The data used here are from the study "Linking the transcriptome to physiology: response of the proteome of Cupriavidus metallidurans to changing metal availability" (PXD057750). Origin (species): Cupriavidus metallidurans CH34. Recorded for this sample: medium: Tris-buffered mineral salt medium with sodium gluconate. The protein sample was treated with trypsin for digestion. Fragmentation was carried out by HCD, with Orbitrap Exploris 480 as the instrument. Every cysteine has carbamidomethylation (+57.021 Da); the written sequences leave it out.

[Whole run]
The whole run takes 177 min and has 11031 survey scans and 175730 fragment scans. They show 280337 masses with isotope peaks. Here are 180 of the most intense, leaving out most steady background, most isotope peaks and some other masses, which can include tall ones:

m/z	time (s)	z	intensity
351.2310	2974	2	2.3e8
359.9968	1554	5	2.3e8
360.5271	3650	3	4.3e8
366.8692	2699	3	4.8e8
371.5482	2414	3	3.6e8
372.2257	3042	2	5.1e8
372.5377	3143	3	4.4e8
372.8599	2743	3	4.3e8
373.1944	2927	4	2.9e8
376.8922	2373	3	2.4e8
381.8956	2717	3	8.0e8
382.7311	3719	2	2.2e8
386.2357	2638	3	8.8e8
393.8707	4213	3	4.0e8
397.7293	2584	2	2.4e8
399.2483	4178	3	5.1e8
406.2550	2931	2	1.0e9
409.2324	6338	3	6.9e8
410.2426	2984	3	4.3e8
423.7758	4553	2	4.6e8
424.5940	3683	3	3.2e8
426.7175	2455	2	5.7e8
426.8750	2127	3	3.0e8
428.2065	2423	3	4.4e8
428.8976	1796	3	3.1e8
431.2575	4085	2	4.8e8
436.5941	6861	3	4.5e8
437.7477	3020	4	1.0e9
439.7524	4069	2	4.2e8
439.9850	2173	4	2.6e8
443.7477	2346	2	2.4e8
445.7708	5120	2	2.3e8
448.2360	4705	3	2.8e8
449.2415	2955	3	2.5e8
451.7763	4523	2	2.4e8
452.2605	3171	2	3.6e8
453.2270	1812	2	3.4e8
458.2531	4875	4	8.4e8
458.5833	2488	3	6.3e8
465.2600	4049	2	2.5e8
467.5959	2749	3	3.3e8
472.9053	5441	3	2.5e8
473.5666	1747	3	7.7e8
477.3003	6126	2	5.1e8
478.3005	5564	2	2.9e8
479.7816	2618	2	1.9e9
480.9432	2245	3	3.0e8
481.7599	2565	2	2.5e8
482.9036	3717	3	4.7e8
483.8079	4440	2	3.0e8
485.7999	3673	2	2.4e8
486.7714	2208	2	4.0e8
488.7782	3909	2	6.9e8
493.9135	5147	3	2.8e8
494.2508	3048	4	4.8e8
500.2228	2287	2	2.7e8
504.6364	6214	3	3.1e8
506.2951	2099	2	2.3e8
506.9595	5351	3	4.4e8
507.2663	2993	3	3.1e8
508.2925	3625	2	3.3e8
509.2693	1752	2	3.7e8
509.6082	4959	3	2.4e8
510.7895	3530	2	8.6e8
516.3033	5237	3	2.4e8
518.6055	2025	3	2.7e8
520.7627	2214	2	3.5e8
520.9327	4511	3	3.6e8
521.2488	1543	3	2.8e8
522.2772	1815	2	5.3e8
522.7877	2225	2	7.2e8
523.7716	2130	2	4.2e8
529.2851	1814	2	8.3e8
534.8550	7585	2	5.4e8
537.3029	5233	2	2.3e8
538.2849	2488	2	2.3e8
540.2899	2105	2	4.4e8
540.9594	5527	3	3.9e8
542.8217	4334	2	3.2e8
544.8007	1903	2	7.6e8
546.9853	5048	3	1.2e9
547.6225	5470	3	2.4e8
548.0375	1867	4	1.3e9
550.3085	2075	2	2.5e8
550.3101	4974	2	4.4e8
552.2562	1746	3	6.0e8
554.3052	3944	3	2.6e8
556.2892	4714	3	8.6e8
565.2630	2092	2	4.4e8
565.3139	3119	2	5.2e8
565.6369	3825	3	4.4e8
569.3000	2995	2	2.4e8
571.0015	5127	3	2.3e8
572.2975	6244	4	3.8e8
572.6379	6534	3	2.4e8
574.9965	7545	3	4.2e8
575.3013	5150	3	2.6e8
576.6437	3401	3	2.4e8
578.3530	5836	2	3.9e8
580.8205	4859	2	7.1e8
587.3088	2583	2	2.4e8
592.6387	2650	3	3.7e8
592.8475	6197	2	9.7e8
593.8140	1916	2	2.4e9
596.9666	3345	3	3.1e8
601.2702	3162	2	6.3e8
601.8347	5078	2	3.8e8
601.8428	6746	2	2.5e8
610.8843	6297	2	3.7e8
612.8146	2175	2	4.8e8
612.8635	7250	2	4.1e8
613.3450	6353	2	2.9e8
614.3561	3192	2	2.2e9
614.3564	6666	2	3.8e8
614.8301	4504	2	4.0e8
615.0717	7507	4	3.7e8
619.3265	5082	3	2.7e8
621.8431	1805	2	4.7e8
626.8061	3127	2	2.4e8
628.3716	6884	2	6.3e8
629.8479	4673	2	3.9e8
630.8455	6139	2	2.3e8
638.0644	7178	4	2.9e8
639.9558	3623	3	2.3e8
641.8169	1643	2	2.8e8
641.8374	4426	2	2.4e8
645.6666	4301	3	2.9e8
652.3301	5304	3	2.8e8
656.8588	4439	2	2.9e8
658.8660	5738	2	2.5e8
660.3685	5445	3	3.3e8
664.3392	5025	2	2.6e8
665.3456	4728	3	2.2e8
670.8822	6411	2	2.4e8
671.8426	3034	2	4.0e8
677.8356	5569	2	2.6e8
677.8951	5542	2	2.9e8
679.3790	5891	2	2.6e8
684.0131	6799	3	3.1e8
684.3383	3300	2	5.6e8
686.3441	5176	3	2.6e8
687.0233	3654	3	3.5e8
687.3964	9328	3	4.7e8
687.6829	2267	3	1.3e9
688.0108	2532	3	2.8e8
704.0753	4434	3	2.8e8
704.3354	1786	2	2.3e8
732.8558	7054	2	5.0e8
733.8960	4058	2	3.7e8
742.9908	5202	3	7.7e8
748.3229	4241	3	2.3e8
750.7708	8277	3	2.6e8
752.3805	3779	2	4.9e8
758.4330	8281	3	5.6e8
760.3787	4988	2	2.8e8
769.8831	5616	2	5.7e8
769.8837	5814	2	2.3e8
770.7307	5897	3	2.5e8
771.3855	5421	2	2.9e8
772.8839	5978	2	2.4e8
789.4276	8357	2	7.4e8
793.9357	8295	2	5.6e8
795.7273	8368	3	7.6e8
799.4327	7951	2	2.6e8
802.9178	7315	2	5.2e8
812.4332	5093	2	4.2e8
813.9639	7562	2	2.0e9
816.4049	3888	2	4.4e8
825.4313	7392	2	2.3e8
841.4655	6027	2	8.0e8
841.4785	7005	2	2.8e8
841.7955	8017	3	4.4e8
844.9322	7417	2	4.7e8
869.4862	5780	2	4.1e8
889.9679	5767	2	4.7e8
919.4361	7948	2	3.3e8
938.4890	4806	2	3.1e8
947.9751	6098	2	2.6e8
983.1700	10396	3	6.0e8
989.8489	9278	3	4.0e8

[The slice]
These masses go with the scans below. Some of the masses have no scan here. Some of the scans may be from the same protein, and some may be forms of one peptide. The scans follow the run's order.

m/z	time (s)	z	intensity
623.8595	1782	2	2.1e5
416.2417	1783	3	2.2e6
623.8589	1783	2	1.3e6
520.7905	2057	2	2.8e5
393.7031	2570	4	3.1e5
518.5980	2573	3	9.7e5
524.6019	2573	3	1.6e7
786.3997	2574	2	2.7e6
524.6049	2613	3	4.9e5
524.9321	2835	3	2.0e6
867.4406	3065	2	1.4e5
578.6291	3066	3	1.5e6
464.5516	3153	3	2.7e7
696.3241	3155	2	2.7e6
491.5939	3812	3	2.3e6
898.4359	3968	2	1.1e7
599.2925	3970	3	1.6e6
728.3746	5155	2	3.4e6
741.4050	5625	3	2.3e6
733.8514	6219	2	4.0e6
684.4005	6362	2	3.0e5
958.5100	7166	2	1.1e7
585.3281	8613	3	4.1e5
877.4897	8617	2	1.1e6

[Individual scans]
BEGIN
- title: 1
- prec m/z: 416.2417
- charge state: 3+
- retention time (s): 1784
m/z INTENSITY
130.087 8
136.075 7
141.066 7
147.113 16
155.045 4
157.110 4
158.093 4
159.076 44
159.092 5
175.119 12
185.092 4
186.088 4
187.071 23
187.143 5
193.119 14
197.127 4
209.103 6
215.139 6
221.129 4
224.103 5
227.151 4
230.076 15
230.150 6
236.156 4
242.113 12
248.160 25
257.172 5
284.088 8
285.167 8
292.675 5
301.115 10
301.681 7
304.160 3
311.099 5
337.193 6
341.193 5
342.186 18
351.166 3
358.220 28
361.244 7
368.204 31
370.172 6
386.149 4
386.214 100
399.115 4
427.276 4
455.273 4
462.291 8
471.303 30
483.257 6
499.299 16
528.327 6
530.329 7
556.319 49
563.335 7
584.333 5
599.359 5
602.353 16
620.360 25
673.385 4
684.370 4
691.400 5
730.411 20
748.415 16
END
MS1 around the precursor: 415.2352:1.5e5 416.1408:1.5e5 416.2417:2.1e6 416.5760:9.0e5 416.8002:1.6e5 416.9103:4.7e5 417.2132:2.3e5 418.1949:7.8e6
ID: RGATIGAGTTLTK (99%)
Marked peaks: y1 147.113 | y2 248.160 | y3 361.244 | y4 462.291 | y5 563.335 | y6 620.360 | y7 691.400 | y8 748.415 | b3 285.167 | b4 386.214 | b5 499.299 | b6 556.319 | y1-NH3 130.087 | y2-H2O 230.150 | y6-H2O 602.353 | y6-H2O^2+ 301.681 | y7-H2O 673.385 | y8-H2O 730.411 | b4-H2O 368.204 | a3 257.172 | a4 358.220 | a5 471.303 | a6 528.327 | internal-GT-H2O 141.066 | internal-GT 159.076 | internal-GAG 186.088 | internal-TI-CO 187.143 | internal-TI-H2O 197.127 | internal-TI 215.139

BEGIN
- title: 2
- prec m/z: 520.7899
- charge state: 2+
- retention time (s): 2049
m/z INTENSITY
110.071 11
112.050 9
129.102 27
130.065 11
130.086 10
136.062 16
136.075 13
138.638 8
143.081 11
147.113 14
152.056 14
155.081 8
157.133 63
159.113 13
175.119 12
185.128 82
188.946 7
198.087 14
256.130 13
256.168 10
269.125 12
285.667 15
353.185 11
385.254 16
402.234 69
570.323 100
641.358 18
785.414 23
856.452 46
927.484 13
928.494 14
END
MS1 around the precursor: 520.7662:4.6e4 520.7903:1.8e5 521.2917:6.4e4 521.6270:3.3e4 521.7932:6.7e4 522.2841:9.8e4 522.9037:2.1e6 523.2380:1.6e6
ID: IALPVGDAER (55%)
Marked peaks: y1 175.119 | y8 856.452 | y9 927.484 | b2 185.128 | a2 157.133 | y9 M+1 928.494

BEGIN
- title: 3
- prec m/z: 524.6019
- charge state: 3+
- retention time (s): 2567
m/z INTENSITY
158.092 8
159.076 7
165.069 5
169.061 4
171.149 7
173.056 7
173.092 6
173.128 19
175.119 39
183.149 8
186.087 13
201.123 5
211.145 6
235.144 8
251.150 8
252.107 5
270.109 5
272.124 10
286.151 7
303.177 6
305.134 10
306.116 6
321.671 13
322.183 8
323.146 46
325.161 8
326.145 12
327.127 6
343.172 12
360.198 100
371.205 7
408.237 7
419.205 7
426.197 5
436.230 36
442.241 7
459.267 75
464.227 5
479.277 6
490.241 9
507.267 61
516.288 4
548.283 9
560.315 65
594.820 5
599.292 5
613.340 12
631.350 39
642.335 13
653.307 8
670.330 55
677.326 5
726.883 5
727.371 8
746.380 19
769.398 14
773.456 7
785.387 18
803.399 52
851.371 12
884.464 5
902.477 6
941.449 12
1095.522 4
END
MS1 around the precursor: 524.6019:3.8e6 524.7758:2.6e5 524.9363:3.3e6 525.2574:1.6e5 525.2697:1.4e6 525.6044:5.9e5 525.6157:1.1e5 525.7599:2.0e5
ID: ANHLAYVGDATVGQR (99%)
Marked peaks: y1 175.119 | y2 303.177 | y3 360.198 | y4 459.267 | y5 560.315 | y6 631.350 | y7 746.380 | y8 803.399 | b2 186.087 | b3 323.146 | b4 436.230 | b5 507.267 | b6 670.330 | b7 769.398 | b9 941.449 | y2-NH3 286.151 | y3-NH3 343.172 | y4-NH3 442.241 | y6-H2O 613.340 | y8-H2O 785.387 | y9-H2O 884.464 | b2-NH3 169.061 | b3-H2O 305.134 | b3-NH3 306.116 | b4-NH3 419.205 | b5-NH3 490.241 | b6-NH3 653.307 | b11-H2O 1095.522 | a2 158.092 | a4 408.237 | a6 642.335 | internal-GD 173.056 | internal-AT 173.092 | internal-TV-CO 173.128 | internal-TV 201.123 | internal-HL 251.150 | internal-NH 252.107 | internal-VGD 272.124

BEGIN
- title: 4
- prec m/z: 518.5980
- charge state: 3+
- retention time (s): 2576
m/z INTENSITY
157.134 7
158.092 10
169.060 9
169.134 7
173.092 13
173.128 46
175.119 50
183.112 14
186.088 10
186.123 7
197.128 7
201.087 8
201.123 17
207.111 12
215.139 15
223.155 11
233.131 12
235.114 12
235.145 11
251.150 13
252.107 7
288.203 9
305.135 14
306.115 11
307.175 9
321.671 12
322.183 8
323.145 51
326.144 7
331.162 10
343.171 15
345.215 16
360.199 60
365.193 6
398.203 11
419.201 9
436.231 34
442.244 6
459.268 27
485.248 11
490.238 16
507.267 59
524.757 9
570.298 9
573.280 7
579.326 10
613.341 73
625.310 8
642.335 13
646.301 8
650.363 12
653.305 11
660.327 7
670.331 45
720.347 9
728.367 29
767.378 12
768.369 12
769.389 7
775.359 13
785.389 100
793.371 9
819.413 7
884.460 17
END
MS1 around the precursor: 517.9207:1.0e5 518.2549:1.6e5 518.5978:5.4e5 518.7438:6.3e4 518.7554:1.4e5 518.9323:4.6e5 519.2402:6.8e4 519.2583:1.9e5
Compared with scan 3, the neutral mass is about 18.01 Da lighter. Shared peaks include that scan's b2, b3, b4, b5, b6, y1, y3 and y4. Moved by the same mass: that scan's y6 to 613.341, y7 to 728.367, y8 to 785.389.
ID: ANHLAYVGDAT(-18.01)VGQR (85%)
Marked peaks: y1 175.119 | y3 360.199 | y4 459.268 | y6 613.341 | y6^2+ 307.175 | y7 728.367 | y8 785.389 | y9 884.460 | b2 186.088 | b3 323.145 | b4 436.231 | b5 507.267 | b6 670.331 | y3-NH3 343.171 | y4-NH3 442.244 | y8-H2O 767.378 | y8-NH3 768.369 | b2-NH3 169.060 | b3-H2O 305.135 | b4-NH3 419.201 | b5-NH3 490.238 | b6-NH3 653.305 | a2 158.092 | a6 642.335 | internal-T(-18.01)V 183.112 | internal-HL-CO 223.155 | internal-HL 251.150 | internal-NH 252.107 | internal-NHL 365.193 | internal-HLAY 485.248

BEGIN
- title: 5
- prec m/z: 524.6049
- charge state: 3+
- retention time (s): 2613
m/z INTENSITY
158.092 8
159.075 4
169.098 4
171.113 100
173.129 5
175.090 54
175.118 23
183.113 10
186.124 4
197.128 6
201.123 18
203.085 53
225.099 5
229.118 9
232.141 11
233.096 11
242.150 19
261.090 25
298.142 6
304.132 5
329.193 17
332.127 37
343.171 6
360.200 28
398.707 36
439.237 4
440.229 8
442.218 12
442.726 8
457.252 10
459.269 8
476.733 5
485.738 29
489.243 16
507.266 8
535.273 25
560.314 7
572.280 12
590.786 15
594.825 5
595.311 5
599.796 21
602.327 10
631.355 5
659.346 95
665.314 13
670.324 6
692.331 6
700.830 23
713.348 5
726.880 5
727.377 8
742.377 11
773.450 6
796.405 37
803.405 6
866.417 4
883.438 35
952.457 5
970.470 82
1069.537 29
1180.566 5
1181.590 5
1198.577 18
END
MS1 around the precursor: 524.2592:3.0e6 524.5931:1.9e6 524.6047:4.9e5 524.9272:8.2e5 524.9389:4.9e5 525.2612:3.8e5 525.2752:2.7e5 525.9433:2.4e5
The same precursor as scan 3. The peaks in common include scan 3's b5, b6, y1, y3, y4, y5, y6 and y8.
ID: ANHLAYVGDATVGQR (90%)
Marked peaks: y1 175.118 | y3 360.200 | y4 459.269 | y5 560.314 | y6 631.355 | y8 803.405 | b5 507.266 | b6 670.324 | y3-NH3 343.171 | y9-H2O^2+ 442.726 | y14-NH3^2+ 742.377 | a2 158.092

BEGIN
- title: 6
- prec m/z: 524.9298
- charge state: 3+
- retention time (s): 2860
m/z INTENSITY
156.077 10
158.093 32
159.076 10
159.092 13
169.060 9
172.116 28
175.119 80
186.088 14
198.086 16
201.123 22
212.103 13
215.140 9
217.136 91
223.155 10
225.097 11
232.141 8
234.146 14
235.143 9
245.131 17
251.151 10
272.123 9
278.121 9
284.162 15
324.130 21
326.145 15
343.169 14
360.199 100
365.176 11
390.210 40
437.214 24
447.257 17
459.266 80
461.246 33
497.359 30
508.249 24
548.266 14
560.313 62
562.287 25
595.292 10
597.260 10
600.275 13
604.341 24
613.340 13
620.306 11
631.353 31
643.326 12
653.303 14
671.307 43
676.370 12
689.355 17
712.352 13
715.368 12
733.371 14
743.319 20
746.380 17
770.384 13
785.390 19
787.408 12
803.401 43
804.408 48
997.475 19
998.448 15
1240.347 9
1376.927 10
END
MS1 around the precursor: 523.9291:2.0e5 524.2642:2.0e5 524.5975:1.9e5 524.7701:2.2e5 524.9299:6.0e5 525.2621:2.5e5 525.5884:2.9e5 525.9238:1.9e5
Relative to scan 5, this peptide measures about 0.97 Da heavier. Shared peaks include scan 5's y1, y3, y4, y5, y6 and y8. Shifted by that mass: that scan's b5 to 508.249.
ID: AN(+0.98)HLAYVGDATVGQR (90%)
Marked peaks: y1 175.119 | y3 360.199 | y4 459.266 | y5 560.313 | y6 631.353 | y7 746.380 | y8 803.401 | b3 324.130 | b4 437.214 | b5 508.249 | b7 770.384 | y1-NH3 158.093 | y3-NH3 343.169 | y6-H2O 613.340 | y7-NH3^2+ 365.176 | y8-H2O 785.390 | b2-H2O 169.060 | b6-H2O 653.303 | a2 159.076 | internal-GQ 186.088 | internal-TV 201.123 | internal-HL-CO 223.155 | internal-HL 251.151 | internal-VGD 272.123 | internal-LAYV 447.257

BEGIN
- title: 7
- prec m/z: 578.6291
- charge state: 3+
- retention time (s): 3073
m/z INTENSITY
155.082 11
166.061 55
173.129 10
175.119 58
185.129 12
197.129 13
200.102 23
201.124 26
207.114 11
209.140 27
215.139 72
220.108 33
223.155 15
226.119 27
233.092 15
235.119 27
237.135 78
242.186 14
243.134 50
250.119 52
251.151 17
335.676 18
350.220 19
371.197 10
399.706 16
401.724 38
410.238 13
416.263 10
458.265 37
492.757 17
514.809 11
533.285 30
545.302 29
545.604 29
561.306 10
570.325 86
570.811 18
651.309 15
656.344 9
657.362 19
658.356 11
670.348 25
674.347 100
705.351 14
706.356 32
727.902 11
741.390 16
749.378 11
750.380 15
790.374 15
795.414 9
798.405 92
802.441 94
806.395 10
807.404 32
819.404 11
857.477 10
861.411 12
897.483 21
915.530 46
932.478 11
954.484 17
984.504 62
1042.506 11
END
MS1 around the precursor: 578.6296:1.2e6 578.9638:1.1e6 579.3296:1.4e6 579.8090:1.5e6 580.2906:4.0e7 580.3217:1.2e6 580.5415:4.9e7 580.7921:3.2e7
ID: VHLEDGVSVGAHCVVR (99%)
Marked peaks: y1 175.119 | y4 533.285 | y5 670.348 | y5^2+ 335.676 | y6 741.390 | y6^2+ 371.197 | y7 798.405 | y7^2+ 399.706 | y8 897.483 | y9 984.504 | y9^2+ 492.757 | y14^2+ 749.378 | y15^3+ 545.604 | b2 237.135 | b3 350.220 | b6 651.309 | b7 750.380 | b8-H2O 819.404 | a2 209.140

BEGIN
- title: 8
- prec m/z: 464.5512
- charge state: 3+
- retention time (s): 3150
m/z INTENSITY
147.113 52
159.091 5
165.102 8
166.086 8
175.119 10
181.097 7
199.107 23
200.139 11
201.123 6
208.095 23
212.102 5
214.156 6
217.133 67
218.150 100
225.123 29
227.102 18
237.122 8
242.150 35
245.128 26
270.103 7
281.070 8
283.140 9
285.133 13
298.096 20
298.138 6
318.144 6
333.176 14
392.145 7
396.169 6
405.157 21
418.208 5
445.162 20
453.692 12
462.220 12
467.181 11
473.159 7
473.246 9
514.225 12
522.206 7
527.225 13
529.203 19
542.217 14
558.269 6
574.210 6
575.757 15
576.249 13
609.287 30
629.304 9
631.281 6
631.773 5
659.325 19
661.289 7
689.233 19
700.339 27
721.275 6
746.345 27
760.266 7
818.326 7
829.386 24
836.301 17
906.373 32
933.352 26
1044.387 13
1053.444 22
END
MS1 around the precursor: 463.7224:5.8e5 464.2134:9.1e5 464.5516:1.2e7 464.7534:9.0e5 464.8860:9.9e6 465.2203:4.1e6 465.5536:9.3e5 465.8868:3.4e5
ID: IQPFCHFEDAK (99%)
Marked peaks: y1 147.113 | y2 218.150 | y3 333.176 | y4 462.220 | y5 609.287 | y6 746.345 | y7 906.373 | y7^2+ 453.692 | y8 1053.444 | y8^2+ 527.225 | y9^2+ 575.757 | b2 242.150 | y2-H2O 200.139 | y2-NH3 201.123 | b2-NH3 225.123 | a2 214.156 | internal-FED 392.145 | internal-PFC 405.157 | internal-FCH 445.162 | internal-HFED 529.203 | internal-PFCH 542.217 | internal-CHFE 574.210 | internal-PFCHFE 818.326

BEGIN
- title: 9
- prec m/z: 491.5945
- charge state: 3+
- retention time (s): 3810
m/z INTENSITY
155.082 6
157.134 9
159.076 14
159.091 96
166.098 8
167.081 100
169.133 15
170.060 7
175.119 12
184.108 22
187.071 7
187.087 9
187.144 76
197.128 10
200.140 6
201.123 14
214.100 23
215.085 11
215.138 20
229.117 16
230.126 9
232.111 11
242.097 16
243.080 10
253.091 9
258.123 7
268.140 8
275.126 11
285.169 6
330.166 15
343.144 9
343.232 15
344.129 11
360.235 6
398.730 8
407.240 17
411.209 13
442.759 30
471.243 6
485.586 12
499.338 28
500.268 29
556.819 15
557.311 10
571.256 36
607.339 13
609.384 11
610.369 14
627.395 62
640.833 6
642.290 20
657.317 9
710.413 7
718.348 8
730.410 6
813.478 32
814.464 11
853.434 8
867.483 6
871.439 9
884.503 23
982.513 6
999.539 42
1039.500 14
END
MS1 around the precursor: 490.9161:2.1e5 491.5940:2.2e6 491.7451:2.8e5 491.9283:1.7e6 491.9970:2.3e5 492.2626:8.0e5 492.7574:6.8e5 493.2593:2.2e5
ID: QMTLDAWQRPVK (99%)
Marked peaks: y3 343.232 | y4 499.338 | y5 627.395 | y6 813.478 | y6^2+ 407.240 | y7 884.503 | y7^2+ 442.759 | y8 999.539 | y8^2+ 500.268 | y9^2+ 556.819 | y10^2+ 607.339 | y5-NH3 610.369 | y6-NH3^2+ 398.730 | y7-NH3 867.483 | y8-NH3 982.513 | b2-H2O 242.097 | b2-NH3 243.080 | b3-H2O 343.144 | b3-NH3 344.129 | b5-H2O 571.256 | b6-H2O 642.290 | a2 232.111 | precursor-H2O^3+ 485.586 | internal-DA-CO 159.076 | internal-PV-CO 169.133 | internal-DA 187.071 | internal-TL-CO 187.144 | internal-PV 197.128 | internal-LD-CO 201.123 | internal-TL 215.138 | internal-LD 229.117 | internal-AW 258.123 | internal-QR 285.169 | internal-TLD 330.166 | internal-WQR 471.243 | W immonium 159.091

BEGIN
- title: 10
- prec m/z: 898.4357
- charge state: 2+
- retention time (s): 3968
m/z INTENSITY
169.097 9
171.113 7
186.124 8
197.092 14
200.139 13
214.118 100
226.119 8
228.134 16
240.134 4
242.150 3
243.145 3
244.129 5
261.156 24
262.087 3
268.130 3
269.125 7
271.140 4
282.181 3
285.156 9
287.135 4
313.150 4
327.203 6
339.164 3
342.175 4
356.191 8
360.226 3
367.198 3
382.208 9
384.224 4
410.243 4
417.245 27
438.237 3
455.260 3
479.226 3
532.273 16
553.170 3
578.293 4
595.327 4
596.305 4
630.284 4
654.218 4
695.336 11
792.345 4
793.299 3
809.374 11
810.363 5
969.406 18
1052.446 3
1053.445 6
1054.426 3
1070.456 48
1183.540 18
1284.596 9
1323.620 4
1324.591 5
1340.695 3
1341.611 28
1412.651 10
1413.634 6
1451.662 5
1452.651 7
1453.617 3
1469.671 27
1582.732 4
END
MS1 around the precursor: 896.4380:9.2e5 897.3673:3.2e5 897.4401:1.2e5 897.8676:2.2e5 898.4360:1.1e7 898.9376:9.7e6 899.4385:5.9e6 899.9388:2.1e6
ID: VNIGAGTITCNYDGVNK (99%)
Marked peaks: y2 261.156 | y3 360.226 | y4 417.245 | y5 532.273 | y6 695.336 | y7 809.374 | y8 969.406 | y9 1070.456 | y10 1183.540 | y11 1284.596 | y12 1341.611 | y13 1412.651 | y14 1469.671 | b2 214.118 | b3 327.203 | b4 384.224 | b5 455.260 | y2-H2O 243.145 | y2-NH3 244.129 | y7-NH3 792.345 | y9-H2O 1052.446 | y12-NH3 1324.591 | y14-H2O 1451.662 | y14-NH3 1452.651 | b2-NH3 197.092 | b4-NH3 367.198 | b5-NH3 438.237 | b7-NH3 596.305 | a2 186.124 | internal-IG 171.113 | internal-NI-CO 200.139 | internal-NI 228.134 | internal-IGA 242.150 | internal-TC 262.087 | internal-GVN 271.140 | internal-NIG 285.156 | internal-GAGT 287.135 | internal-NIGA 356.191 | internal-CNYD 553.170

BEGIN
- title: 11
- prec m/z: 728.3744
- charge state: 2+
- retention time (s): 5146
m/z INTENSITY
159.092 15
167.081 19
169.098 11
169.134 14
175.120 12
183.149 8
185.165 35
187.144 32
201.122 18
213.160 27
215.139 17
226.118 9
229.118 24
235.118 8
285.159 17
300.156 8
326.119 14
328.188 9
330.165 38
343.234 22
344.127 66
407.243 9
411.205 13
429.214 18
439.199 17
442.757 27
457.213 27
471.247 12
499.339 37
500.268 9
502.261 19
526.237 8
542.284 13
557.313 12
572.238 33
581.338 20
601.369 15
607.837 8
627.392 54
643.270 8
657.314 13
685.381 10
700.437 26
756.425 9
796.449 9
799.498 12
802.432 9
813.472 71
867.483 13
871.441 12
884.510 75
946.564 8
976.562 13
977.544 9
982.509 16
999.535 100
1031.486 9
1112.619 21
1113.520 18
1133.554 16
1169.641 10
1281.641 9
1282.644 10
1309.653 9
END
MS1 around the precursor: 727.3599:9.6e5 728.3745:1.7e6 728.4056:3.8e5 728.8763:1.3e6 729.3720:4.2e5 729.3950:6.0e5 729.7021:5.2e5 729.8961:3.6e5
Compared with scan 9, the neutral mass is about 17.03 Da lighter. The peaks in common include scan 9's y4, y5, y6, y6^2+, y7, y7^2+, y8 and y8^2+.
ID: (-17.03)-QMTLDAWQRPVK (99%)
Marked peaks: y3 343.234 | y4 499.339 | y5 627.392 | y6 813.472 | y6^2+ 407.243 | y7 884.510 | y7^2+ 442.757 | y8 999.535 | y8^2+ 500.268 | y9 1112.619 | b3 344.127 | b4 457.213 | b5 572.238 | b6 643.270 | b9 1113.520 | y6-NH3 796.449 | y7-NH3 867.483 | y8-NH3 982.509 | b3-H2O 326.119 | b4-H2O 439.199 | a4 429.214 | internal-TL-CO 187.144 | internal-LD-CO 201.122 | internal-TL 215.139 | internal-LD 229.118 | internal-LDA 300.156 | internal-TLD 330.165 | internal-WQR 471.247 | internal-AWQR 542.284 | W immonium 159.092

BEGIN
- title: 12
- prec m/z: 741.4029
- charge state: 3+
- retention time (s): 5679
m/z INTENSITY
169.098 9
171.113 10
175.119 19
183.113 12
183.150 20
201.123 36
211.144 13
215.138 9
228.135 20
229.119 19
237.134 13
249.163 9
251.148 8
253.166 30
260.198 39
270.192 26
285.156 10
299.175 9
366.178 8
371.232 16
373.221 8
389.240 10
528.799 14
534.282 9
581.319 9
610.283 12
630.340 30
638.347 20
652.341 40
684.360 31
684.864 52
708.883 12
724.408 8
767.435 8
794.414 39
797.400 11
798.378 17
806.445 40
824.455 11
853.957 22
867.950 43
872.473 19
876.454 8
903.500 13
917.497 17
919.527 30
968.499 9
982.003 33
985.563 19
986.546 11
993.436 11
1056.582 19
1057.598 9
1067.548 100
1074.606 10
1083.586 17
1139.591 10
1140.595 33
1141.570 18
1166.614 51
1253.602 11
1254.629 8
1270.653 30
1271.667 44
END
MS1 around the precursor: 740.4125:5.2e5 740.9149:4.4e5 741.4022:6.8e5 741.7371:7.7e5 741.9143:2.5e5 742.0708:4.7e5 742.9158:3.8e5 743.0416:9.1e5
ID: LRPGTELGQDVHIGNFVEIK (99%)
Marked peaks: y2 260.198 | y3 389.240 | y7 806.445 | y8 919.527 | y9 1056.582 | y9^2+ 528.799 | b2 270.192 | b7 767.435 | b8 824.455 | b10 1067.548 | b10^2+ 534.282 | b11 1166.614 | b12^2+ 652.341 | b13^2+ 708.883 | b15^2+ 794.414 | b16^2+ 867.950 | b17^2+ 917.497 | b18^2+ 982.003 | y3-H2O 371.232 | y18-NH3^2+ 968.499 | b2-NH3 253.166 | b3-H2O^2+ 175.119 | internal-LG 171.113 | internal-VE-CO 201.123 | internal-VE 229.119 | internal-VH 237.134 | internal-HI 251.148 | internal-IGN 285.156

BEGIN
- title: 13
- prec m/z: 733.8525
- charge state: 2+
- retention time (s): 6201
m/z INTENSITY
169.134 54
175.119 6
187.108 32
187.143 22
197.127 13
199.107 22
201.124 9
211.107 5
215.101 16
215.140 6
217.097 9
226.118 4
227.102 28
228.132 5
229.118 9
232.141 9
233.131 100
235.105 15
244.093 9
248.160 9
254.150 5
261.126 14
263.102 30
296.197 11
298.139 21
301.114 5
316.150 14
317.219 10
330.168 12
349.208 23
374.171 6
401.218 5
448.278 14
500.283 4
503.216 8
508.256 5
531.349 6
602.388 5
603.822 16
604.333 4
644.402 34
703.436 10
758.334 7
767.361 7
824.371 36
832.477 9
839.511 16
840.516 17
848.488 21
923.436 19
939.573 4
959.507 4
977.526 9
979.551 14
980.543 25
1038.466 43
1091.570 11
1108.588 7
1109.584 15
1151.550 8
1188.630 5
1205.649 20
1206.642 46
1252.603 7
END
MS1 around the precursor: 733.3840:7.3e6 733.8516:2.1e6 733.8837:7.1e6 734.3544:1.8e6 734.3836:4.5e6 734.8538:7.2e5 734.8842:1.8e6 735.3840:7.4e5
ID: DVTIDVGCVFEGR (99%)
Marked peaks: y1 175.119 | y2 232.141 | y4 508.256 | y6 767.361 | y7 824.371 | y8 923.436 | y9 1038.466 | y10 1151.550 | y11 1252.603 | b2 215.101 | b3 316.150 | b3-H2O 298.139 | a2 187.108 | internal-TID 330.168

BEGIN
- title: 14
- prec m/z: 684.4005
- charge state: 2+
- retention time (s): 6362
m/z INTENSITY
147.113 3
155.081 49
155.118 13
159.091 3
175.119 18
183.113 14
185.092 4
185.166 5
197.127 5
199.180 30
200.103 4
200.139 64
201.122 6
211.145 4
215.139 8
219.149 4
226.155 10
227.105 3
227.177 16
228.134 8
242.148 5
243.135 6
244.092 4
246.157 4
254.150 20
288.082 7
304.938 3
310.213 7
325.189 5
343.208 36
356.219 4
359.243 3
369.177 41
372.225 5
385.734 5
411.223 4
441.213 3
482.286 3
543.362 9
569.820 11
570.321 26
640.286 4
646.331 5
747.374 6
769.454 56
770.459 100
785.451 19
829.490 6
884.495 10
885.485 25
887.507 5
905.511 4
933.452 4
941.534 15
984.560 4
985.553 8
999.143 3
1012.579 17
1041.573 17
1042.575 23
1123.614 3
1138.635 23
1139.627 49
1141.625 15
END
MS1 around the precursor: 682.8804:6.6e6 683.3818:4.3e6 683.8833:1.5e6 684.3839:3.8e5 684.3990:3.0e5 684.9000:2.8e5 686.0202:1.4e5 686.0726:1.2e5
ID: LLEAGVTLLDPAR (99%)
Marked peaks: y1 175.119 | y2 246.157 | y3 343.208 | y7 785.451 | y9 941.534 | y10 1012.579 | y11 1141.625 | b2 227.177 | b3 356.219 | y4-NH3 441.213 | y11-H2O 1123.614 | a2 199.180
Probably mixed in: NLPGVDPEAILAR, 2+, precursor 682.88. Ions: b2 228.134 | b3 325.189 | y3 359.243 | y5 543.362 | y7 769.454

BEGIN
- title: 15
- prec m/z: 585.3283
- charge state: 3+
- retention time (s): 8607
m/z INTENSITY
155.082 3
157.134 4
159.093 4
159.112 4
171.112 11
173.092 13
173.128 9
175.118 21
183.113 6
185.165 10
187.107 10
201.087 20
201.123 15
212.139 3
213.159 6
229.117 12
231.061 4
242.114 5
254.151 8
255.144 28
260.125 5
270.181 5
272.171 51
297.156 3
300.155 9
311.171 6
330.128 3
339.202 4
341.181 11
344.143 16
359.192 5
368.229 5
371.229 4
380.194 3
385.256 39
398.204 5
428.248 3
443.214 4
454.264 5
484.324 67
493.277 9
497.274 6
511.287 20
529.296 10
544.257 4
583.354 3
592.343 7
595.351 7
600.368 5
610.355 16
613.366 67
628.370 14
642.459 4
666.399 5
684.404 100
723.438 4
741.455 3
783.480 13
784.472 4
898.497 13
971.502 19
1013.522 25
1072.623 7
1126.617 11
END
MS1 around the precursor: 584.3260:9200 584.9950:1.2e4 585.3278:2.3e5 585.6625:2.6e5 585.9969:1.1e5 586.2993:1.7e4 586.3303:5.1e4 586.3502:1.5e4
ID: LGVSATVIDDVAEVLPR (99%)
Marked peaks: y1 175.118 | y2 272.171 | y3 385.256 | y4 484.324 | y5 613.366 | y6 684.404 | y7 783.480 | y8 898.497 | y9 1013.522 | y10 1126.617 | b2 171.112 | b3 270.181 | b5 428.248 | b6 529.296 | b7 628.370 | b8 741.455 | b10 971.502 | y2-NH3 255.144 | y3-NH3 368.229 | y5-H2O 595.351 | y6-H2O 666.399 | b4-H2O 339.202 | b6-H2O 511.287 | b7-H2O 610.355 | b8-H2O 723.438 | a7 600.368 | internal-AT-H2O 155.082 | internal-VS-CO 159.112 | internal-AT 173.092 | internal-TV-CO 173.128 | internal-TV-H2O 183.113 | internal-VI-CO 185.165 | internal-VS 187.107 | internal-AE 201.087 | internal-TV 201.123 | internal-VI 213.159 | internal-ID 229.117 | internal-DD 231.061 | internal-SAT-H2O 242.114 | internal-SAT 260.125 | internal-VAE 300.155 | internal-DDV 330.128 | internal-IDD 344.143 | internal-VSAT 359.192 | internal-VIDD 443.214

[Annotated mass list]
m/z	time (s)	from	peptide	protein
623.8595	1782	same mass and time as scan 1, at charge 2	RGATIGAGTTLTK	glmU
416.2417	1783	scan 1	RGATIGAGTTLTK	glmU
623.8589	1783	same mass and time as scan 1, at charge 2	RGATIGAGTTLTK	glmU
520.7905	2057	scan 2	IALPVGDAER (uncertain)	Ornithine cyclodeaminase (Q1LHH7), if the peptide is right
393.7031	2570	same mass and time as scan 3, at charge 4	ANHLAYVGDATVGQR	glmU
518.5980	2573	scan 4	ANHLAYVGDAT(-18.01)VGQR	glmU
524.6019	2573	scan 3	ANHLAYVGDATVGQR	glmU
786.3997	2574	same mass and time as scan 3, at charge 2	ANHLAYVGDATVGQR	glmU
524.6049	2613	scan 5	ANHLAYVGDATVGQR	glmU
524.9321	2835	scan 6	AN(+0.98)HLAYVGDATVGQR	glmU
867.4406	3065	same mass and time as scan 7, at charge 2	VHLEDGVSVGAHCVVR	glmU
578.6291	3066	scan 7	VHLEDGVSVGAHCVVR	glmU
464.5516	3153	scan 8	IQPFCHFEDAK	glmU
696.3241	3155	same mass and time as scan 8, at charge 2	IQPFCHFEDAK	glmU
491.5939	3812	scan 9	QMTLDAWQRPVK	glmU
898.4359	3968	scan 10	VNIGAGTITCNYDGVNK	glmU
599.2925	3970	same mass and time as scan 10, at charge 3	VNIGAGTITCNYDGVNK	glmU
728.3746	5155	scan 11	(-17.03)-QMTLDAWQRPVK	glmU
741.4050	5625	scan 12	LRPGTELGQDVHIGNFVEIK	glmU
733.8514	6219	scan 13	DVTIDVGCVFEGR	glmU
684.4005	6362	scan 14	LLEAGVTLLDPAR	glmU
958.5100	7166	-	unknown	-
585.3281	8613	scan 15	LGVSATVIDDVAEVLPR	Ornithine cyclodeaminase (Q1LHH7)
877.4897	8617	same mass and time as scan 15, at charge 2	LGVSATVIDDVAEVLPR	Ornithine cyclodeaminase (Q1LHH7)

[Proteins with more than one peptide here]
- Scans 1, 3, 4, 5, 6, 7, 8, 9, 10, 11, 12, 13 and 14: 9 peptides of Bifunctional protein GlmU (glmU, Q1LS04). These scans cover residues 243-255, 267-295, 305-315, 328-347, 357-388, 413-425 and 439-450 of its 454 residues.